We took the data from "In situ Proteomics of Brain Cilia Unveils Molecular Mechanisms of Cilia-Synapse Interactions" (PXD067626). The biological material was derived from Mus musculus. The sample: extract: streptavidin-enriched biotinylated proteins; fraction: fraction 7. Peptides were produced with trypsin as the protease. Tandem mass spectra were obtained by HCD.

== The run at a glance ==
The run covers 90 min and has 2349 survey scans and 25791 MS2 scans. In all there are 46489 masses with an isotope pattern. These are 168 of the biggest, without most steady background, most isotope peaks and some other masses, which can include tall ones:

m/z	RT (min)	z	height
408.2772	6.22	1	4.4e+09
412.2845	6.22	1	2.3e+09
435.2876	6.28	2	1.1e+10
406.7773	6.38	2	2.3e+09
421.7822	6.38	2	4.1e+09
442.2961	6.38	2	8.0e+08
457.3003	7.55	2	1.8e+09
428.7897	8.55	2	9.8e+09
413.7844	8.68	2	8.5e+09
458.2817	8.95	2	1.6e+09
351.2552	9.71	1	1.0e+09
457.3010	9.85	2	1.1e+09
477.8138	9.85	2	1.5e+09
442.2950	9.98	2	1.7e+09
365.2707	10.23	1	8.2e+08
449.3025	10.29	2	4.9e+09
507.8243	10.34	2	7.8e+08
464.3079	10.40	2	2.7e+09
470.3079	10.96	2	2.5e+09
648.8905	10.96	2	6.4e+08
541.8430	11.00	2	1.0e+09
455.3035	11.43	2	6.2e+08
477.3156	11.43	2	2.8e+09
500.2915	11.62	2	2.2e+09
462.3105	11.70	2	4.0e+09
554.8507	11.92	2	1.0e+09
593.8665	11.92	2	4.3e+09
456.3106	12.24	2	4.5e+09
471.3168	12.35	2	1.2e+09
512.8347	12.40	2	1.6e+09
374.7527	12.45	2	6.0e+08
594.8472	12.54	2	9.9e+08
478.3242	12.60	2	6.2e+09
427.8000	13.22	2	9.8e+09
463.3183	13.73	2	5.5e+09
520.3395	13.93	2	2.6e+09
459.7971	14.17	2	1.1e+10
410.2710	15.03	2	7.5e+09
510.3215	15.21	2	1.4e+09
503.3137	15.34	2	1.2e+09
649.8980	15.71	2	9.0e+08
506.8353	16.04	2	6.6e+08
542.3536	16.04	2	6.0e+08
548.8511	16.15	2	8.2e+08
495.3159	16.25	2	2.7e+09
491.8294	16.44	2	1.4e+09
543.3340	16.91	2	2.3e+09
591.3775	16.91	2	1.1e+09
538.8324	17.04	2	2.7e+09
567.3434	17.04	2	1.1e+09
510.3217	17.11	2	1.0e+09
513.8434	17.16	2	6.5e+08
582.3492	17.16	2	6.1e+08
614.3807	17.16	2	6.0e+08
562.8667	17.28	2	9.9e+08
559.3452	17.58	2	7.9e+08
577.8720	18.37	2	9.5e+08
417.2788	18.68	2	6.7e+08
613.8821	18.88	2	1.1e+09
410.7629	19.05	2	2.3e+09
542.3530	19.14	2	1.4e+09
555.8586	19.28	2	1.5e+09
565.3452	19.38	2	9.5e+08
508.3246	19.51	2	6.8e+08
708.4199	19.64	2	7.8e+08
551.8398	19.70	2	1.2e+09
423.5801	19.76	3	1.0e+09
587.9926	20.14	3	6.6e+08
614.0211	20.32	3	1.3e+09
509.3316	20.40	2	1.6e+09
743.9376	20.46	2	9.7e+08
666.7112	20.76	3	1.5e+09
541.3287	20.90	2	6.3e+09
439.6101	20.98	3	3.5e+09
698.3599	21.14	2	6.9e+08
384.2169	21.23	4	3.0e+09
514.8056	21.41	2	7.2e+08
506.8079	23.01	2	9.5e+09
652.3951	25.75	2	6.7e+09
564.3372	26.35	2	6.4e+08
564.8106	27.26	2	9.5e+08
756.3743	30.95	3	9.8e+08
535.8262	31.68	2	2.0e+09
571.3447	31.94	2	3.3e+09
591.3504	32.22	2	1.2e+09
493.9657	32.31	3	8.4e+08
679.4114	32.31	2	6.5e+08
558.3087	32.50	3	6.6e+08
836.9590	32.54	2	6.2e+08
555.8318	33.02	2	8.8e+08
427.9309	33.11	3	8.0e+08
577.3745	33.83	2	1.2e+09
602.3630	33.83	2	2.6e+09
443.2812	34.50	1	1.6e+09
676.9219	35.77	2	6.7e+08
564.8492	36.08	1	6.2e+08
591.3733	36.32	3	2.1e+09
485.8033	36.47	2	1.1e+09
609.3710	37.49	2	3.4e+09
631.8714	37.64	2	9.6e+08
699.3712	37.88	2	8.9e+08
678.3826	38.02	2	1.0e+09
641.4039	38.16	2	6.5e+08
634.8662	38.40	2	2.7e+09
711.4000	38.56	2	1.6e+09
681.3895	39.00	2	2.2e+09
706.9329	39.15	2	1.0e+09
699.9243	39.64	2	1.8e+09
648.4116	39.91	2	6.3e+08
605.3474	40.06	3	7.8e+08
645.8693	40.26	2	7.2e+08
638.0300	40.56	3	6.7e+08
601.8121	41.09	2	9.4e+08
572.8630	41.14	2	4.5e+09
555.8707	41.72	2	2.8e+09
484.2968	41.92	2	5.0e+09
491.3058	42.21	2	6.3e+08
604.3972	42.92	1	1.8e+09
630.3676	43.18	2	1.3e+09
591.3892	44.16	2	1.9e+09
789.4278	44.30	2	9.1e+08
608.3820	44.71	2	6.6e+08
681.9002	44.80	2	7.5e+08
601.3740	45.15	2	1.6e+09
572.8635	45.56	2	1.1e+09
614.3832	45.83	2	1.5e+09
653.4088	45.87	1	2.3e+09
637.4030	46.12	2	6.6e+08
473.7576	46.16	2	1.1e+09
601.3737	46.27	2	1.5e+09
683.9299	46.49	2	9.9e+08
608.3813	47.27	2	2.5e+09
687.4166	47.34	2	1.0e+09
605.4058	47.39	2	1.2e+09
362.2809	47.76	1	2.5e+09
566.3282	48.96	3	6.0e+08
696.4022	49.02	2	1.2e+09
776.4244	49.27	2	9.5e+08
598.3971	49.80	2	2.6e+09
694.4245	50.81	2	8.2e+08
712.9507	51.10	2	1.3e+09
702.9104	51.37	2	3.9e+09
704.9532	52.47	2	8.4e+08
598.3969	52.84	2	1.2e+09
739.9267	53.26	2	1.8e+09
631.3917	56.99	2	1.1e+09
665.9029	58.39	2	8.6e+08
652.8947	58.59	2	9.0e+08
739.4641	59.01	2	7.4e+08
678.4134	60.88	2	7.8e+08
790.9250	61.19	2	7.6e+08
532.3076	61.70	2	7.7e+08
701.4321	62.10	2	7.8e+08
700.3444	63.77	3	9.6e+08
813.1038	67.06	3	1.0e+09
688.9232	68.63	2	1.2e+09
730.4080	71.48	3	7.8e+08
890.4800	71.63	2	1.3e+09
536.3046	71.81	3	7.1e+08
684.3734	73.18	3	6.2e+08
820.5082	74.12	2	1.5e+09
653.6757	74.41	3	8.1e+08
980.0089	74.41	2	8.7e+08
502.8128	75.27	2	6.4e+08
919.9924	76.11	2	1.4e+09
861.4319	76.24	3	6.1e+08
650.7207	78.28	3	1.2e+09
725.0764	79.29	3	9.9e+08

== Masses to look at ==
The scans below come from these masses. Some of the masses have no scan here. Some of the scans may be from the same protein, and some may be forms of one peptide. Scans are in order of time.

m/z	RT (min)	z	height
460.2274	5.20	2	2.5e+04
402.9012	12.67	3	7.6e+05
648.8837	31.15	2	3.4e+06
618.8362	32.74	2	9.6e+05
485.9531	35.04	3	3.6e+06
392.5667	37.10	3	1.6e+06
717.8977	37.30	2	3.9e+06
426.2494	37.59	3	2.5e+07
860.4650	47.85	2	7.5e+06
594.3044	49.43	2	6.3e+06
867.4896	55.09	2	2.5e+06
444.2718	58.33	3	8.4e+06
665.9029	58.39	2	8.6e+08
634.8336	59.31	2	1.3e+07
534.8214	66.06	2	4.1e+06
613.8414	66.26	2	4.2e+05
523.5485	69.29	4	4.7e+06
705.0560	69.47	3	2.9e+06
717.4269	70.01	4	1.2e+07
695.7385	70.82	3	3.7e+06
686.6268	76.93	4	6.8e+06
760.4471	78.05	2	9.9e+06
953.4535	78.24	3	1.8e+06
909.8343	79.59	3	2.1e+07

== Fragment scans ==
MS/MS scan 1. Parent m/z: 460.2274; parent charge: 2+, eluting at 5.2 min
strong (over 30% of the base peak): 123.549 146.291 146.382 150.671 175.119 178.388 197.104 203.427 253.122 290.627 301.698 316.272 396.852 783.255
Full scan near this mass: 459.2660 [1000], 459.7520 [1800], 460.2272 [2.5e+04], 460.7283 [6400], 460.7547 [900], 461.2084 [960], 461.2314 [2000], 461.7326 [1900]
Candidates: no peptide assigned

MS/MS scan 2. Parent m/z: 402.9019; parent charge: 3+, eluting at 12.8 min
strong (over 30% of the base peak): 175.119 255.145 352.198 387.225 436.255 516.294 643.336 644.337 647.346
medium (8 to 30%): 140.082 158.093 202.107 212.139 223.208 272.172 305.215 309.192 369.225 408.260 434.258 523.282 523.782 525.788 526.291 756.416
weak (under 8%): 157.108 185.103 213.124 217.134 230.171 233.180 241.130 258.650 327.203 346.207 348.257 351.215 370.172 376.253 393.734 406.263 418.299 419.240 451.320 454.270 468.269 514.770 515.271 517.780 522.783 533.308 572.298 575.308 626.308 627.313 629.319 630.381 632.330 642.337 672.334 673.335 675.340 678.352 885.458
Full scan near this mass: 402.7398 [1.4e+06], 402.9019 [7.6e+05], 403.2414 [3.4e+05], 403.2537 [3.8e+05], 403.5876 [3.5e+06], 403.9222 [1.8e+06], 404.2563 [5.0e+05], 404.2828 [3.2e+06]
Candidates:
#1 (+304.21)-ETRPFPR (prob. 0.98)
Source protein: Kinesin-like protein KIF1A (Kif1a, P33173)
Labelled peaks: 175.119 y1; 272.172 y2; 419.240 y3; 516.294 y4; 258.650 y4++; 387.225 y6++; 434.258 b1; 346.207 b3++; 468.269 b5++; 157.108 y1-H2O; 158.093 y1-NH3; 255.145 y2-NH3; 756.416 y6-NH3; 406.263 a1; 305.215 tag ion

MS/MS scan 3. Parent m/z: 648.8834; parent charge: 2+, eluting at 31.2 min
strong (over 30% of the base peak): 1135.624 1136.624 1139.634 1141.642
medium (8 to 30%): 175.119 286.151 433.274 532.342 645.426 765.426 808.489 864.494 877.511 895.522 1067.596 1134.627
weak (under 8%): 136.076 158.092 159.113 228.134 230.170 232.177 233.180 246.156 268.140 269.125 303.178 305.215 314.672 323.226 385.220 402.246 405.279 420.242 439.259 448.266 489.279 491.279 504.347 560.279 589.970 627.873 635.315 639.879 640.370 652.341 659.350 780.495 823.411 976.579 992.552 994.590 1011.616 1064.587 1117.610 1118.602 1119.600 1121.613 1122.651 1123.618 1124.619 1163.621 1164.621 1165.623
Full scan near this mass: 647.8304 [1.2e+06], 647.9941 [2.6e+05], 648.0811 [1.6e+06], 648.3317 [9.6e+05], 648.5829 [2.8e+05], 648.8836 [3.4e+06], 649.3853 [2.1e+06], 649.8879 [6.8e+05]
Candidates:
#1 (+304.21)-QVIYSVQR (prob. 0.99)
Source protein: G-protein coupled receptor-associated protein LMBRD2 (Lmbrd2, Q8C561)
Labelled peaks: 175.119 y1; 303.178 y2; 402.246 y3; 489.279 y4; 652.341 y5; 765.426 y6; 864.494 y7; 433.274 b1; 532.342 b2; 645.426 b3; 808.489 b4; 895.522 b5; 994.590 b6; 1122.651 b7; 158.092 y1-NH3; 286.151 y2-NH3; 385.220 y3-NH3; 635.315 y5-NH3; 877.511 b5-H2O; 976.579 b6-H2O; 405.279 a1; 504.347 a2; 780.495 a4; 639.879 precursor-H2O++; 640.370 precursor-NH3++; 136.076 immonium Y; 305.215 tag ion

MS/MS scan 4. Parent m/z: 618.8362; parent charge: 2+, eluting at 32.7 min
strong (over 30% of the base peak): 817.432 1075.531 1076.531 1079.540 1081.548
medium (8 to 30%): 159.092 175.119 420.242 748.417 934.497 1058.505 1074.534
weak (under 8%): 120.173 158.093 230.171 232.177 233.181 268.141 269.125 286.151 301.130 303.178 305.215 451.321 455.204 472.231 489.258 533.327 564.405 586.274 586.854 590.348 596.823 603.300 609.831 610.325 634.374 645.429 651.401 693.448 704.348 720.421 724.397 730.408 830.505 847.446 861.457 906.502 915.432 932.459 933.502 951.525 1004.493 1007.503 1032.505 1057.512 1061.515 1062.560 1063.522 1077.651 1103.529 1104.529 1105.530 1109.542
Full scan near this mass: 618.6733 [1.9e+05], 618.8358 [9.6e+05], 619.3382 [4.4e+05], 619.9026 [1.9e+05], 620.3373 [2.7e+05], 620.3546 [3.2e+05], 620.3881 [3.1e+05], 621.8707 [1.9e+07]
Candidates:
#1 (+304.21)-DITNWQR (prob. 0.99)
Source protein: Pre-mRNA-processing factor 6 (Prpf6, Q91YR7)
Labelled peaks: 175.119 y1; 303.178 y2; 489.258 y3; 603.300 y4; 704.348 y5; 817.432 y6; 420.242 b1; 533.327 b2; 634.374 b3; 748.417 b4; 934.497 b5; 1062.560 b6; 158.093 y1-NH3; 286.151 y2-NH3; 472.231 y3-NH3; 586.274 y4-NH3; 730.408 b4-H2O; 720.421 a4; 906.502 a5; 609.831 precursor-H2O++; 610.325 precursor-NH3++; 159.092 immonium W; 305.215 tag ion

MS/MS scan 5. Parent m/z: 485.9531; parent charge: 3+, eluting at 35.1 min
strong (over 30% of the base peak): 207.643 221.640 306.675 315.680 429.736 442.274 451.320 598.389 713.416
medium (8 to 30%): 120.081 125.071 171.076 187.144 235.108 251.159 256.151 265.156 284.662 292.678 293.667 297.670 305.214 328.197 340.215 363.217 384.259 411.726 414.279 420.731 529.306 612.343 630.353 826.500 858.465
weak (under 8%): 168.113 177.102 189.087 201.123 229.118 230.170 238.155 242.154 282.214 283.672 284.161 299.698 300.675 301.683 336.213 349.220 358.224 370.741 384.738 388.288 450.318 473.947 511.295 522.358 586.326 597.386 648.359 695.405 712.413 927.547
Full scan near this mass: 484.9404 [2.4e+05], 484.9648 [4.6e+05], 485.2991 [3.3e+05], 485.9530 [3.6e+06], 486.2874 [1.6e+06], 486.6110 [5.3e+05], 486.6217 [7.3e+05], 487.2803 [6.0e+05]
Candidates:
#1 (+304.21)-HSTLDFK(+304.21) (prob. 0.99)
Source protein: Spermine synthase (Sms, P97355)
Labelled peaks: 451.320 y1; 598.389 y2; 299.698 y2++; 713.416 y3; 826.500 y4; 927.547 y5; 442.274 b1; 221.640 b1++; 529.306 b2; 265.156 b2++; 630.353 b3; 315.680 b3++; 858.465 b5; 429.736 b5++; 695.405 y3-H2O; 511.295 b2-H2O; 256.151 b2-H2O++; 612.343 b3-H2O; 306.675 b3-H2O++; 363.217 b4-H2O++; 420.731 b5-H2O++; 414.279 a1; 171.076 internal-ST-H2O; 189.087 internal-ST; 201.123 internal-LD-CO; 229.118 internal-LD; 120.081 immonium F; 305.214 tag ion

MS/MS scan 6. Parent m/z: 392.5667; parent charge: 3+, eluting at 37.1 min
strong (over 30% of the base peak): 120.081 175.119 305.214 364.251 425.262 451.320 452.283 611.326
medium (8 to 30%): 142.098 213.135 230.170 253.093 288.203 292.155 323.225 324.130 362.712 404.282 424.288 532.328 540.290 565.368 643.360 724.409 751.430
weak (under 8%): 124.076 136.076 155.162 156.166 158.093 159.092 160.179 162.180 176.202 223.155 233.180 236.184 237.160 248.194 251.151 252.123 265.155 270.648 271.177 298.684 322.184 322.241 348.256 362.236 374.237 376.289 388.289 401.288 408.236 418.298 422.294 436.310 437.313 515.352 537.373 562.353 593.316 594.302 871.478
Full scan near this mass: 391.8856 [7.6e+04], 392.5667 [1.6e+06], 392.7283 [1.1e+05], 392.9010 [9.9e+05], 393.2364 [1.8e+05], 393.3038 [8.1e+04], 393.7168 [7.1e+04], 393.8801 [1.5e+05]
Candidates:
#1 (+304.21)-FIADHIR (prob. 0.99)
Source protein: S-formylglutathione hydrolase (Esd, Q9R0P3)
Labelled peaks: 175.119 y1; 288.203 y2; 425.262 y3; 213.135 y3++; 540.290 y4; 270.648 y4++; 611.326 y5; 724.409 y6; 362.712 y6++; 452.283 b1; 565.368 b2; 751.430 b4; 158.093 y1-NH3; 271.177 y2-NH3; 408.236 y3-NH3; 593.316 y5-H2O; 594.302 y5-NH3; 424.288 a1; 537.373 a2; 223.155 internal-HI-CO; 251.151 internal-HI; 253.093 internal-DH; 324.130 internal-ADH; 120.081 immonium F; 305.214 tag ion

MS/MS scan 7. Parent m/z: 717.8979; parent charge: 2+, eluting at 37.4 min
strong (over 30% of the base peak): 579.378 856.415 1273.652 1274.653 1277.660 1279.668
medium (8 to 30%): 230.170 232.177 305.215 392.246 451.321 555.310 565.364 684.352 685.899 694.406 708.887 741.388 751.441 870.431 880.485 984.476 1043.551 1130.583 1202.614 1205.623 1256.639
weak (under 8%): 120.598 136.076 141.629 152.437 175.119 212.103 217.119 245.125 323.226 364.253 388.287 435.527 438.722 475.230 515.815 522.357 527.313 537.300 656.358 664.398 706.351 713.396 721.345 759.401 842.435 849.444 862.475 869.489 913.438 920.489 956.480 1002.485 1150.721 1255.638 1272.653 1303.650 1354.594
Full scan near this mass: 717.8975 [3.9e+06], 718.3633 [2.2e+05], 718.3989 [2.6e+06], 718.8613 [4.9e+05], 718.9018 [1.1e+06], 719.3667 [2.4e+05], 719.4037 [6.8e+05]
Candidates:
#1 (+304.21)-SYWN(+0.98)GAK(+304.21) (prob. 0.99)
Source protein: G-protein coupled receptor-associated protein LMBRD2 (Lmbrd2, Q8C561)
Labelled peaks: 451.321 y1; 522.357 y2; 579.378 y3; 694.406 y4; 880.485 y5; 1043.551 y6; 392.246 b1; 555.310 b2; 741.388 b3; 856.415 b4; 913.438 b5; 984.476 b6; 537.300 b2-H2O; 364.253 a1; 527.313 a2; 713.396 a3; 956.480 a6; 708.887 precursor-H2O++; 136.076 immonium Y; 305.215 tag ion

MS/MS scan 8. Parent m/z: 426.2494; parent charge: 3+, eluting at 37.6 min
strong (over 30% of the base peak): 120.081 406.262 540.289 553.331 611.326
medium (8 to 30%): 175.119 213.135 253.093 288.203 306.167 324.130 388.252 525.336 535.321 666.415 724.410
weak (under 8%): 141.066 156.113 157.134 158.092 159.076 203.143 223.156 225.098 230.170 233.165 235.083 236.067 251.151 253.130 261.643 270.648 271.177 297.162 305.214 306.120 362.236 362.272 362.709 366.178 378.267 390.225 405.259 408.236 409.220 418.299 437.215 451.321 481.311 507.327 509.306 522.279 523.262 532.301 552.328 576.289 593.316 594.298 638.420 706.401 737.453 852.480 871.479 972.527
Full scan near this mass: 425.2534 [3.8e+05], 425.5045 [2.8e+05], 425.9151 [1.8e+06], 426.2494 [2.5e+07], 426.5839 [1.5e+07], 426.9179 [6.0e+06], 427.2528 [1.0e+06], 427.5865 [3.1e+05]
Compared with scan 6, the neutral mass is about 101.05 Da heavier. The peaks in common include scan 6's y1, y2, y3++, y4, y4++, y5, y6 and y6++. Moved by the same mass: scan 6's b1 to 553.331 (b2 here), b2 to 666.415 (b3 here), b4 to 852.480 (b5 here).
Candidates:
#1 (+304.21)-TFIADHIR (prob. 0.99)
Source protein: S-formylglutathione hydrolase (Esd, Q9R0P3)
Labelled peaks: 175.119 y1; 288.203 y2; 213.135 y3++; 540.289 y4; 270.648 y4++; 611.326 y5; 306.167 y5++; 724.410 y6; 362.709 y6++; 871.479 y7; 406.262 b1; 553.331 b2; 666.415 b3; 737.453 b4; 852.480 b5; 158.092 y1-NH3; 271.177 y2-NH3; 408.236 y3-NH3; 522.279 y4-H2O; 523.262 y4-NH3; 261.643 y4-H2O++; 593.316 y5-H2O; 594.298 y5-NH3; 297.162 y5-H2O++; 706.401 y6-H2O; 535.321 b2-H2O; 378.267 a1; 525.336 a2; 638.420 a3; 223.156 internal-HI-CO; 225.098 internal-DH-CO; 251.151 internal-HI; 253.093 internal-DH; 324.130 internal-ADH; 366.178 internal-DHI; 437.215 internal-IADH; 120.081 immonium F; 305.214 tag ion

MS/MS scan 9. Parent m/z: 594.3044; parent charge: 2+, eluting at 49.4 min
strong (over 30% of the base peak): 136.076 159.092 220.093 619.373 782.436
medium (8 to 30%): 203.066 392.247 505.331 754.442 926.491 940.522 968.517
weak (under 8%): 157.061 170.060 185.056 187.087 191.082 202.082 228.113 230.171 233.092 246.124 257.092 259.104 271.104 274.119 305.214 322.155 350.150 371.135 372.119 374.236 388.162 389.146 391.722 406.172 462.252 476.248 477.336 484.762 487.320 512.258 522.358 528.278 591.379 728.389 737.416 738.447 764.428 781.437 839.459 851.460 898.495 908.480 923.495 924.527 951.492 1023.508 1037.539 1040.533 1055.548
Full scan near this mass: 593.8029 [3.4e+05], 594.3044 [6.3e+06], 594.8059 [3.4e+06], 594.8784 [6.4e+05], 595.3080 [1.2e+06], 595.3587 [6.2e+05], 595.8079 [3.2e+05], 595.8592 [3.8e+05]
Candidates:
#1 (+304.21)-SLNYWSN (prob. 0.99)
Source protein: Glyoxalase domain-containing protein 4 (Glod4, Q9CPV4)
Labelled peaks: 220.093 y2; 406.172 y3; 392.247 b1; 505.331 b2; 619.373 b3; 782.436 b4; 968.517 b5; 1055.548 b6; 202.082 y2-H2O; 203.066 y2-NH3; 388.162 y3-H2O; 389.146 y3-NH3; 487.320 b2-H2O; 764.428 b4-H2O; 951.492 b5-NH3; 1037.539 b6-H2O; 477.336 a2; 591.379 a3; 754.442 a4; 940.522 a5; 246.124 internal-WS-CO; 274.119 internal-WS; 322.155 internal-YW-CO; 350.150 internal-YW; 136.076 immonium Y; 159.092 immonium W; 305.214 tag ion

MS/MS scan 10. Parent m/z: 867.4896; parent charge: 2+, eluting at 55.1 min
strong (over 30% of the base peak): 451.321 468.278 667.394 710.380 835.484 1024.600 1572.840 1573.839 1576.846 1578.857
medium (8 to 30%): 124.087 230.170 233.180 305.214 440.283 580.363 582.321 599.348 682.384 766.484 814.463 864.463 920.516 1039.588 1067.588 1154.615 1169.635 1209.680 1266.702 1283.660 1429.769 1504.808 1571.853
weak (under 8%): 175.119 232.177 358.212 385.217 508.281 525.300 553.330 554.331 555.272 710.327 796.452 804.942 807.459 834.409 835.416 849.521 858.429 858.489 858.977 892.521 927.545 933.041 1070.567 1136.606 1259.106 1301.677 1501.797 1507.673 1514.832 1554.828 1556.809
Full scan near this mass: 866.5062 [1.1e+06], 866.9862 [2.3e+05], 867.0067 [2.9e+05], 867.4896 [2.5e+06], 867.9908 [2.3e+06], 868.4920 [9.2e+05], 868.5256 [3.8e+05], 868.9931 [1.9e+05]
Candidates:
#1 (+304.21)-YGGQPLFSEK(+304.21) (prob. 0.99)
Source protein: Heterogeneous nuclear ribonucleoprotein U-like protein 2 (Hnrnpul2, Q00PI9)
Labelled peaks: 451.321 y1; 580.363 y2; 667.394 y3; 814.463 y4; 927.545 y5; 1024.600 y6; 1209.680 y8; 1266.702 y9; 468.278 b1; 525.300 b2; 582.321 b3; 710.380 b4; 920.516 b6; 1067.588 b7; 1154.615 b8; 1283.660 b9; 796.452 y4-H2O; 1136.606 b8-H2O; 440.283 a1; 554.331 a3; 682.384 a4; 892.521 a6; 1039.588 a7; 858.489 precursor-H2O++; 858.977 precursor-NH3++; 358.212 internal-PLF; 305.214 tag ion

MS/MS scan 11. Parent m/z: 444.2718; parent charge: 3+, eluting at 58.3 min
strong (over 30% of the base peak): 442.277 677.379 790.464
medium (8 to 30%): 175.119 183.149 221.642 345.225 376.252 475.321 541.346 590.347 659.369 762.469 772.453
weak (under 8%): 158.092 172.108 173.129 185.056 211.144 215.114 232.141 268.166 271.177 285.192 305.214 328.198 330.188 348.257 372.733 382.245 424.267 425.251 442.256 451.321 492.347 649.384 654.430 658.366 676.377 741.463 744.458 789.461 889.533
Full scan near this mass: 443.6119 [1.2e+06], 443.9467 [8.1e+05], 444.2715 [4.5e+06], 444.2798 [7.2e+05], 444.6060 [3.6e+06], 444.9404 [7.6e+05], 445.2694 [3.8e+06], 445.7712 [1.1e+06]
Candidates:
#1 (+304.21)-AVDSLVPIGR (prob. 0.99)
Source protein: ATP synthase F(1) complex subunit alpha, mitochondrial (Atp5f1a, Q03265)
Labelled peaks: 175.119 y1; 232.141 y2; 345.225 y3; 442.277 y4; 221.642 y4++; 541.346 y5; 271.177 y5++; 654.430 y6; 741.463 y7; 376.252 b1; 475.321 b2; 590.347 b3; 677.379 b4; 790.464 b5; 889.533 b6; 158.092 y1-NH3; 215.114 y2-NH3; 328.198 y3-NH3; 424.267 y4-H2O; 425.251 y4-NH3; 659.369 b4-H2O; 772.453 b5-H2O; 348.257 a1; 649.384 a4; 762.469 a5; 183.149 internal-PI-CO; 211.144 internal-PI; 268.166 internal-PIG; 305.214 tag ion

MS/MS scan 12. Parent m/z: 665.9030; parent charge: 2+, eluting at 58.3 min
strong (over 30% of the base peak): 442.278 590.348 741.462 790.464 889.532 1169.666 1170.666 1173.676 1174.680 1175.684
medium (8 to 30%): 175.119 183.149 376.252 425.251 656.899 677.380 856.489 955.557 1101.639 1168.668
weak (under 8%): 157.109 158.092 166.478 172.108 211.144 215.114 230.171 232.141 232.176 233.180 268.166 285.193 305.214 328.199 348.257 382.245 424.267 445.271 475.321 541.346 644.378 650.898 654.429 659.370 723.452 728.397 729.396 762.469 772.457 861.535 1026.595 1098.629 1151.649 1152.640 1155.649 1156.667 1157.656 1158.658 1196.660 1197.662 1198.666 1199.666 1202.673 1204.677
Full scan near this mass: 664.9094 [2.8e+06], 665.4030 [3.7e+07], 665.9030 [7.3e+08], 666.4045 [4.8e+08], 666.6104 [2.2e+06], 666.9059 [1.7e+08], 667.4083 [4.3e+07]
The same neutral mass as scan 11, in a different charge state and at about the same time. Shared peaks include that scan's b5, b6, y1, y2, y4, y5, y6 and y7.
Candidates:
#1 (+304.21)-AVDSLVPIGR (prob. 0.99)
Source protein: ATP synthase F(1) complex subunit alpha, mitochondrial (Atp5f1a, Q03265)
Labelled peaks: 175.119 y1; 232.141 y2; 442.278 y4; 541.346 y5; 654.429 y6; 741.462 y7; 856.489 y8; 955.557 y9; 376.252 b1; 475.321 b2; 590.348 b3; 677.380 b4; 790.464 b5; 889.532 b6; 157.109 y1-H2O; 158.092 y1-NH3; 215.114 y2-NH3; 328.199 y3-NH3; 424.267 y4-H2O; 425.251 y4-NH3; 723.452 y7-H2O; 659.370 b4-H2O; 772.457 b5-H2O; 348.257 a1; 762.469 a5; 861.535 a6; 656.899 precursor-H2O++; 183.149 internal-PI-CO; 211.144 internal-PI; 268.166 internal-PIG; 305.214 tag ion

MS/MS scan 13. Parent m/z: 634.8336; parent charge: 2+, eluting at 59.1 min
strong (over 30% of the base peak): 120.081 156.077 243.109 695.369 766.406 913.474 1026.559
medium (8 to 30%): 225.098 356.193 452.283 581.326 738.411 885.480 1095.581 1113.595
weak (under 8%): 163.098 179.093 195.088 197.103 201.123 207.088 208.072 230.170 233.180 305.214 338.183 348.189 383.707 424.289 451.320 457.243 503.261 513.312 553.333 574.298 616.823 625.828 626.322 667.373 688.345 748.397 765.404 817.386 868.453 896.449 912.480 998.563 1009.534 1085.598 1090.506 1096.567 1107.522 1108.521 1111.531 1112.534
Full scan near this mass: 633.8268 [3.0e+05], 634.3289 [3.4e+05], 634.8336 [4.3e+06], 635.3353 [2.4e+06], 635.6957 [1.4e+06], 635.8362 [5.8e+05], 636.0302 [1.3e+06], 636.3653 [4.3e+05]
Candidates:
#1 (+304.21)-FENAFLSH (prob. 0.99)
Source protein: ATP synthase F(1) complex subunit alpha, mitochondrial (Atp5f1a, Q03265)
Labelled peaks: 156.077 y1; 243.109 y2; 356.193 y3; 503.261 y4; 574.298 y5; 688.345 y6; 817.386 y7; 452.283 b1; 581.326 b2; 695.369 b3; 766.406 b4; 913.474 b5; 1026.559 b6; 1113.595 b7; 225.098 y2-H2O; 338.183 y3-H2O; 748.397 b4-H2O; 896.449 b5-NH3; 1009.534 b6-NH3; 1095.581 b7-H2O; 1096.567 b7-NH3; 424.289 a1; 553.333 a2; 667.373 a3; 738.411 a4; 885.480 a5; 998.563 a6; 1085.598 a7; 625.828 precursor-H2O++; 626.322 precursor-NH3++; 201.123 internal-LS; 120.081 immonium F; 305.214 tag ion

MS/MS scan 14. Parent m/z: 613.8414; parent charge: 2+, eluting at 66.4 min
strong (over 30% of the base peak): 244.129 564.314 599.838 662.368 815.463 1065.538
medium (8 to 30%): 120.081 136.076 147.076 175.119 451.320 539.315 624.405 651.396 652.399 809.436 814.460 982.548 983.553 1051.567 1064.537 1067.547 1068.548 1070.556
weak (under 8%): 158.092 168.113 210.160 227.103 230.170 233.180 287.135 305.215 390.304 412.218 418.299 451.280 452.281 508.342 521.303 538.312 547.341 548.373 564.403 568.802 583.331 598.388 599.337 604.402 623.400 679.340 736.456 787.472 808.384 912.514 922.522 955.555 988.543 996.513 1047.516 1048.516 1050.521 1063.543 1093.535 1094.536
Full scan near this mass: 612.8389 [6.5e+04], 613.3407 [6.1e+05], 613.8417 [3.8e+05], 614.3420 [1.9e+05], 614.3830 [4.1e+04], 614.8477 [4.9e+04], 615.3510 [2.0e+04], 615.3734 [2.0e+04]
Candidates: not identified

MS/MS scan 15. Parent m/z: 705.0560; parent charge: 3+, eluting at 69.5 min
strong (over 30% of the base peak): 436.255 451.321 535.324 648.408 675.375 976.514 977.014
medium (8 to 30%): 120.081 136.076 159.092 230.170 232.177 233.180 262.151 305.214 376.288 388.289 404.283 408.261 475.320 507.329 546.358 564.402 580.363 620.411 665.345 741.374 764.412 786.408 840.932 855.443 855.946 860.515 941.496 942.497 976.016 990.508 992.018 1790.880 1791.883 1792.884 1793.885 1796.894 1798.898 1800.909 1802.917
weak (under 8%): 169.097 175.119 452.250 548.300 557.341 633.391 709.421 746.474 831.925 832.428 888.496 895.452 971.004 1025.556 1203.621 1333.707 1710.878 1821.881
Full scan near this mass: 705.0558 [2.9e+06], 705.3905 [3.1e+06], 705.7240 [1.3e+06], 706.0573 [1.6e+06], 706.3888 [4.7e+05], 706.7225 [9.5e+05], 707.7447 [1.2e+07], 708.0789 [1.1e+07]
Candidates:
#1 (+304.21)-VAAYAAQLEQYQK(+304.21) with a sodium ion in place of a proton (+21.982 Da) (unlocalised) (prob. 0.40)
Source protein: Beta-soluble NSF attachment protein (Napb, P28663), if the peptide is right
Labelled peaks: 451.321 y1; 1333.707 y8; 855.443 y12++; 404.283 b1; 475.320 b2; 546.358 b3; 709.421 b4; 376.288 a1; 136.076 immonium Y; 305.214 tag ion; 855.946 y12++ isotope

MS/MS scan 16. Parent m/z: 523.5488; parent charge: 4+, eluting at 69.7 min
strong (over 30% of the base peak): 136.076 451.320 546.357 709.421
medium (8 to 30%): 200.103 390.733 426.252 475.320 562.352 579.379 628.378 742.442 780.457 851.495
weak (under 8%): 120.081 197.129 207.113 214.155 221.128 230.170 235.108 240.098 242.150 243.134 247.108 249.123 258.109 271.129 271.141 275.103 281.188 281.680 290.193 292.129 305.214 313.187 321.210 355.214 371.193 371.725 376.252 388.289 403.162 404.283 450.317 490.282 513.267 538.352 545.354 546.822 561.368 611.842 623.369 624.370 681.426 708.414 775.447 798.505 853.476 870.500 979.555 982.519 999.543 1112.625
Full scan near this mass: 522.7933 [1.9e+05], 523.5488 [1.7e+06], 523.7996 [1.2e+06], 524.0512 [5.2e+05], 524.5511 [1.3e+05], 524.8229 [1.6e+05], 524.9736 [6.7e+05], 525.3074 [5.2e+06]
Candidates:
#1 (+304.21)-VAAYAAQLEQYQK(+304.21) (prob. 0.99)
Source protein: Beta-soluble NSF attachment protein (Napb, P28663)
Labelled peaks: 451.320 y1; 579.379 y2; 290.193 y2++; 742.442 y3; 371.725 y3++; 870.500 y4; 999.543 y5; 1112.625 y6; 404.283 b1; 475.320 b2; 546.357 b3; 709.421 b4; 780.457 b5; 851.495 b6; 979.555 b7; 561.368 y2-H2O; 562.352 y2-NH3; 281.680 y2-NH3++; 853.476 y4-NH3; 982.519 y5-NH3; 611.842 y7-H2O++; 681.426 a4; 200.103 internal-AQ; 207.113 internal-AY-CO; 214.155 internal-QL-CO; 235.108 internal-AY; 240.098 internal-EQ-H2O; 242.150 internal-QL; 243.134 internal-LE; 258.109 internal-EQ; 271.141 internal-AAQ; 292.129 internal-QY; 313.187 internal-AQL; 371.193 internal-QLE; 136.076 immonium Y; 305.214 tag ion

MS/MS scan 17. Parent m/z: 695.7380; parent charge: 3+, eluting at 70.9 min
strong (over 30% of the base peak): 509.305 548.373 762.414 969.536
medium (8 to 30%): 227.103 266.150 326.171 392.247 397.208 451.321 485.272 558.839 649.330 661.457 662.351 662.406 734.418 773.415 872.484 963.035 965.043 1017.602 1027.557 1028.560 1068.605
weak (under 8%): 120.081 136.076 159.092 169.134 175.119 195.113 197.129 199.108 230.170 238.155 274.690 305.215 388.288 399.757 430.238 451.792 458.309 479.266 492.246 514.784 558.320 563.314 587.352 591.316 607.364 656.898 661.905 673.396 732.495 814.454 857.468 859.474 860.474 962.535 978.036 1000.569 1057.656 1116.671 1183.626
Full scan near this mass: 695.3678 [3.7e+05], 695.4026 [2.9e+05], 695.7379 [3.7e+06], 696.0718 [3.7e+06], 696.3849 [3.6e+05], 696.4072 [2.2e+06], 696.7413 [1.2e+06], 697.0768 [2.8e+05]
Candidates:
#1 (+304.21)-RTGAIVDVPVGEELLGR (prob. 0.99)
Source protein: ATP synthase F(1) complex subunit alpha, mitochondrial (Atp5f1a, Q03265)
Labelled peaks: 175.119 y1; 458.309 y4; 587.352 y5; 773.415 y7; 872.484 y8; 969.536 y9; 485.272 y9++; 1068.605 y10; 1183.626 y11; 451.792 b6++; 1017.602 b7; 509.305 b7++; 1116.671 b8; 558.839 b8++; 607.364 b9++; 656.898 b10++; 814.454 b13++; 673.396 b4-NH3; 1000.569 b7-NH3; 305.215 tag ion

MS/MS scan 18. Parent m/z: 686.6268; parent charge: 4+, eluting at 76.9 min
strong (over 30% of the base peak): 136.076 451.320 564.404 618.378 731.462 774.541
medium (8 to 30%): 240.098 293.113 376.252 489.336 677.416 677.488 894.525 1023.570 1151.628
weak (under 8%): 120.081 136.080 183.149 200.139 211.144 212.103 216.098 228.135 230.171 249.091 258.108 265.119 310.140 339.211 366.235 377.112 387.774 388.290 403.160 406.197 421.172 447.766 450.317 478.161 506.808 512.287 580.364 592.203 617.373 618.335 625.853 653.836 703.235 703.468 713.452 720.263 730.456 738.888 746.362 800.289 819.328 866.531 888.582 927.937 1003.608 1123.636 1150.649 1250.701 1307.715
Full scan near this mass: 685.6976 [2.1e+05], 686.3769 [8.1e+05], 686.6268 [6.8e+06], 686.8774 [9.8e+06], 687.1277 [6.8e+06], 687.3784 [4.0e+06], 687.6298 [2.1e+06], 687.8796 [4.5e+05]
Candidates:
#1 (+304.21)-AIEIYEQVGANTM(+15.99)DNPLLK(+304.21) (prob. 0.99)
Source protein: Beta-soluble NSF attachment protein (Napb, P28663)
Labelled peaks: 451.320 y1; 564.404 y2; 677.488 y3; 774.541 y4; 387.774 y4++; 888.582 y5; 1003.608 y6; 1150.649 y7; 376.252 b1; 489.336 b2; 618.378 b3; 731.462 b4; 894.525 b5; 1023.570 b6; 1151.628 b7; 1250.701 b8; 1307.715 b9; 738.888 y11-NH3++; 713.452 b4-H2O; 703.468 a4; 866.531 a5; 1123.636 a7; 183.149 internal-PL-CO; 200.139 internal-QV-CO; 211.144 internal-PL; 212.103 internal-NP; 216.098 internal-NT; 228.135 internal-QV; 240.098 internal-EQ-H2O; 249.091 internal-TM(+15.99); 258.108 internal-EQ; 265.119 internal-YE-CO; 293.113 internal-YE; 377.112 internal-M(+15.99)DN; 403.160 internal-YEQ-H2O; 406.197 internal-EIY; 421.172 internal-YEQ; 478.161 internal-NTM(+15.99)D; 136.076 immonium Y

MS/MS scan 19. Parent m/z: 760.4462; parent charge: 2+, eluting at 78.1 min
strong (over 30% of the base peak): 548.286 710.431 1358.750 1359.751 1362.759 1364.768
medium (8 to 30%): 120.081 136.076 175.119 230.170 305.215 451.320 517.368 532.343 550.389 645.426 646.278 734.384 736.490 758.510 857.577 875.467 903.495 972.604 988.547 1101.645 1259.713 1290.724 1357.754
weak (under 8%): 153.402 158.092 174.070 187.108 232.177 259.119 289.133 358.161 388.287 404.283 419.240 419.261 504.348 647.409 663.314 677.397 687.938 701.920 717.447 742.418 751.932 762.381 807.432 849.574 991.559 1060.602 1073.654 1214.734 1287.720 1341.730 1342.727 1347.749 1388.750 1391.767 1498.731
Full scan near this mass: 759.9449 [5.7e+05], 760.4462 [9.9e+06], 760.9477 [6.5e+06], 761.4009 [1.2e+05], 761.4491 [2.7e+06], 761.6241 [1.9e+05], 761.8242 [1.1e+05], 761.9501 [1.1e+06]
Candidates:
#1 (+304.21)-NILLVDEIMR (prob. 0.99)
Source protein: T-complex protein 1 subunit zeta (Cct6a, P80317) (or a close relative)
Labelled peaks: 175.119 y1; 419.240 y3; 548.286 y4; 663.314 y5; 762.381 y6; 875.467 y7; 988.547 y8; 419.261 b1; 532.343 b2; 645.426 b3; 758.510 b4; 857.577 b5; 972.604 b6; 1101.645 b7; 1214.734 b8; 158.092 y1-NH3; 289.133 y2-NH3; 504.348 a2; 1073.654 a7; 751.932 precursor-NH3++; 358.161 internal-DEI; 305.215 tag ion

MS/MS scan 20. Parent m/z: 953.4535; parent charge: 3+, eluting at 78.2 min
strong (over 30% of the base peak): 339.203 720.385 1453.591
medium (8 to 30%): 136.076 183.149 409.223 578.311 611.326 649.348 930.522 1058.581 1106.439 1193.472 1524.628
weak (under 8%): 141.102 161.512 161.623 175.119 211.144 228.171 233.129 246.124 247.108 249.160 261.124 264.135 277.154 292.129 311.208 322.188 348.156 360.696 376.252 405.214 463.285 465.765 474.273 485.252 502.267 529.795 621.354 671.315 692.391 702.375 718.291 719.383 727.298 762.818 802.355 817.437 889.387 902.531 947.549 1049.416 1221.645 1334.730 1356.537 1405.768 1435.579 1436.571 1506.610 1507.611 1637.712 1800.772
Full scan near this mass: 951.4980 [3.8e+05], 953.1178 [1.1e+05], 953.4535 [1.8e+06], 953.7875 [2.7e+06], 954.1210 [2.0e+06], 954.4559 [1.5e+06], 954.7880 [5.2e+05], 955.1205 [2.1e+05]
Candidates:
#1 (+304.21)-ASDAAPLQYLAPYSGC(+57.02)SMGEYFR (prob. 0.99)
Source protein: ATP synthase F(1) complex subunit alpha, mitochondrial (Atp5f1a, Q03265)
Labelled peaks: 175.119 y1; 322.188 y2; 485.252 y3; 671.315 y5; 802.355 y6; 889.387 y7; 1049.416 y8; 1106.439 y9; 1193.472 y10; 1356.537 y11; 1453.591 y12; 727.298 y12++; 1524.628 y13; 762.818 y13++; 1637.712 y14; 1800.772 y15; 376.252 b1; 463.285 b2; 578.311 b3; 649.348 b4; 720.385 b5; 817.437 b6; 930.522 b7; 1058.581 b8; 1221.645 b9; 1334.730 b10; 1405.768 b11; 1435.579 y12-H2O; 1436.571 y12-NH3; 718.291 y12-H2O++; 1506.610 y13-H2O; 1507.611 y13-NH3; 702.375 b5-H2O; 621.354 a4; 692.391 a5; 902.531 a7; 183.149 internal-PL-CO; 211.144 internal-PL; 233.129 internal-PY-CO; 249.160 internal-YL-CO; 261.124 internal-PY; 264.135 internal-QY-CO; 277.154 internal-YL; 292.129 internal-QY; 339.203 internal-PLQ; 348.156 internal-PYS; 405.214 internal-LQY; 502.267 internal-PLQY; 136.076 immonium Y

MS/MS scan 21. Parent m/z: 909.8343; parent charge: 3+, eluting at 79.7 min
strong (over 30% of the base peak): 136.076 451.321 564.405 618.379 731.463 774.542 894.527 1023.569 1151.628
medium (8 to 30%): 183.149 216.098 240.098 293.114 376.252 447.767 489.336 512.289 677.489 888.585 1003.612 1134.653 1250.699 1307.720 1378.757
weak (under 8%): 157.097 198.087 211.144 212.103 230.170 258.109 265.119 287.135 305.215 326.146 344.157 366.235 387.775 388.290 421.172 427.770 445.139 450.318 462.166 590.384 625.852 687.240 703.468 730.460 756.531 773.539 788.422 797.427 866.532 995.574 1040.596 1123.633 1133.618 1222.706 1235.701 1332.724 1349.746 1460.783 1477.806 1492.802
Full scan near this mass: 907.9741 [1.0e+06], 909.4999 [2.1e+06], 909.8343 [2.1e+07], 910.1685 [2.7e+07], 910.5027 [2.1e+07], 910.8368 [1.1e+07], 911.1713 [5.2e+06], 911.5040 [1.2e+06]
Against scan 18, this peptide measures about 16.00 Da lighter. Recurring here: that scan's b9, y1, y2, y3, y4, y4++, y5 and y6. Shifted by that mass: that scan's y7 to 1134.653.
Candidates:
#1 (+304.21)-AIEIYEQVGANTMDNPLLK(+304.21) (prob. 0.99)
Source protein: Beta-soluble NSF attachment protein (Napb, P28663)
Labelled peaks: 451.321 y1; 564.405 y2; 677.489 y3; 774.542 y4; 387.775 y4++; 888.585 y5; 1003.612 y6; 1134.653 y7; 1235.701 y8; 1349.746 y9; 1477.806 y11; 376.252 b1; 489.336 b2; 618.379 b3; 731.463 b4; 894.527 b5; 1023.569 b6; 1151.628 b7; 1250.699 b8; 1307.720 b9; 1378.757 b10; 1492.802 b11; 756.531 y4-H2O; 1332.724 y9-NH3; 1460.783 y11-NH3; 1133.618 b7-H2O; 590.384 a3; 703.468 a4; 866.532 a5; 995.574 a6; 1123.633 a7; 1222.706 a8; 157.097 internal-VG; 183.149 internal-PL-CO; 198.087 internal-NT-H2O; 211.144 internal-PL; 212.103 internal-NP; 216.098 internal-NT; 240.098 internal-EQ-H2O; 258.109 internal-EQ; 265.119 internal-YE-CO; 287.135 internal-ANT; 293.114 internal-YE; 344.157 internal-GANT; 421.172 internal-YEQ; 462.166 internal-NTMD; 136.076 immonium Y; 305.215 tag ion

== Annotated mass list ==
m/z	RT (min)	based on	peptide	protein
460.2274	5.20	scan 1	not assigned	-
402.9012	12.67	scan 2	(+304.21)-ETRPFPR	Kif1a
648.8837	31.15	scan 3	(+304.21)-QVIYSVQR	Lmbrd2
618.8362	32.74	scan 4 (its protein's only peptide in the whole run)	(+304.21)-DITNWQR	Prpf6 (rests on one peptide)
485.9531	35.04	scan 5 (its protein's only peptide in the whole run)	(+304.21)-HSTLDFK(+304.21)	Sms (rests on one peptide)
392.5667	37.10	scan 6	(+304.21)-FIADHIR	Esd
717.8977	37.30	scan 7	(+304.21)-SYWN(+0.98)GAK(+304.21)	Lmbrd2
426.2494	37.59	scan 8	(+304.21)-TFIADHIR	Esd
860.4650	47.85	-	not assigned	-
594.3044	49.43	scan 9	(+304.21)-SLNYWSN	Glod4
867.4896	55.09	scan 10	(+304.21)-YGGQPLFSEK(+304.21)	Hnrnpul2
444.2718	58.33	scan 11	(+304.21)-AVDSLVPIGR	Atp5f1a
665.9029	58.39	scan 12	(+304.21)-AVDSLVPIGR	Atp5f1a
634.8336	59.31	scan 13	(+304.21)-FENAFLSH	Atp5f1a
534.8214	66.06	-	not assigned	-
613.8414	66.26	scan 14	not assigned	-
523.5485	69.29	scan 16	(+304.21)-VAAYAAQLEQYQK(+304.21)	Napb
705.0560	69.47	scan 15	(+304.21)-VAAYAAQLEQYQK(+304.21) plus a sodium ion in place of a proton (+21.982 Da), site not determined (only a guess)	Napb, if the peptide is right
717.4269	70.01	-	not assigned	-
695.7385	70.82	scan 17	(+304.21)-RTGAIVDVPVGEELLGR	Atp5f1a
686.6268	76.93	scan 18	(+304.21)-AIEIYEQVGANTM(+15.99)DNPLLK(+304.21)	Napb
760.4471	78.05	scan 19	(+304.21)-NILLVDEIMR	Cct6a (or a close relative)
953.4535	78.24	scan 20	(+304.21)-ASDAAPLQYLAPYSGC(+57.02)SMGEYFR	Atp5f1a
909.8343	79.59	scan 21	(+304.21)-AIEIYEQVGANTMDNPLLK(+304.21)	Napb

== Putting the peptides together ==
- Scans 3 and 7: 2 peptides of G-protein coupled receptor-associated protein LMBRD2 (Lmbrd2, Q8C561). These scans cover residues 212-218 and 312-319 of its 694 residues.
- Scans 6 and 8: 2 peptides of S-formylglutathione hydrolase (Esd, Q9R0P3). These scans cover residues 267-274 of its 282 residues.
- Scans 11, 12, 13, 17 and 20: 4 peptides of ATP synthase F(1) complex subunit alpha, mitochondrial (Atp5f1a, Q03265). These scans cover residues 133-149, 195-204, 279-301 and 507-514 of its 553 residues.
- Scans 16, 18 and 21: 2 peptides of Beta-soluble NSF attachment protein (Napb, P28663). These scans cover residues 168-199 of its 298 residues. Scan 15 may belong here too.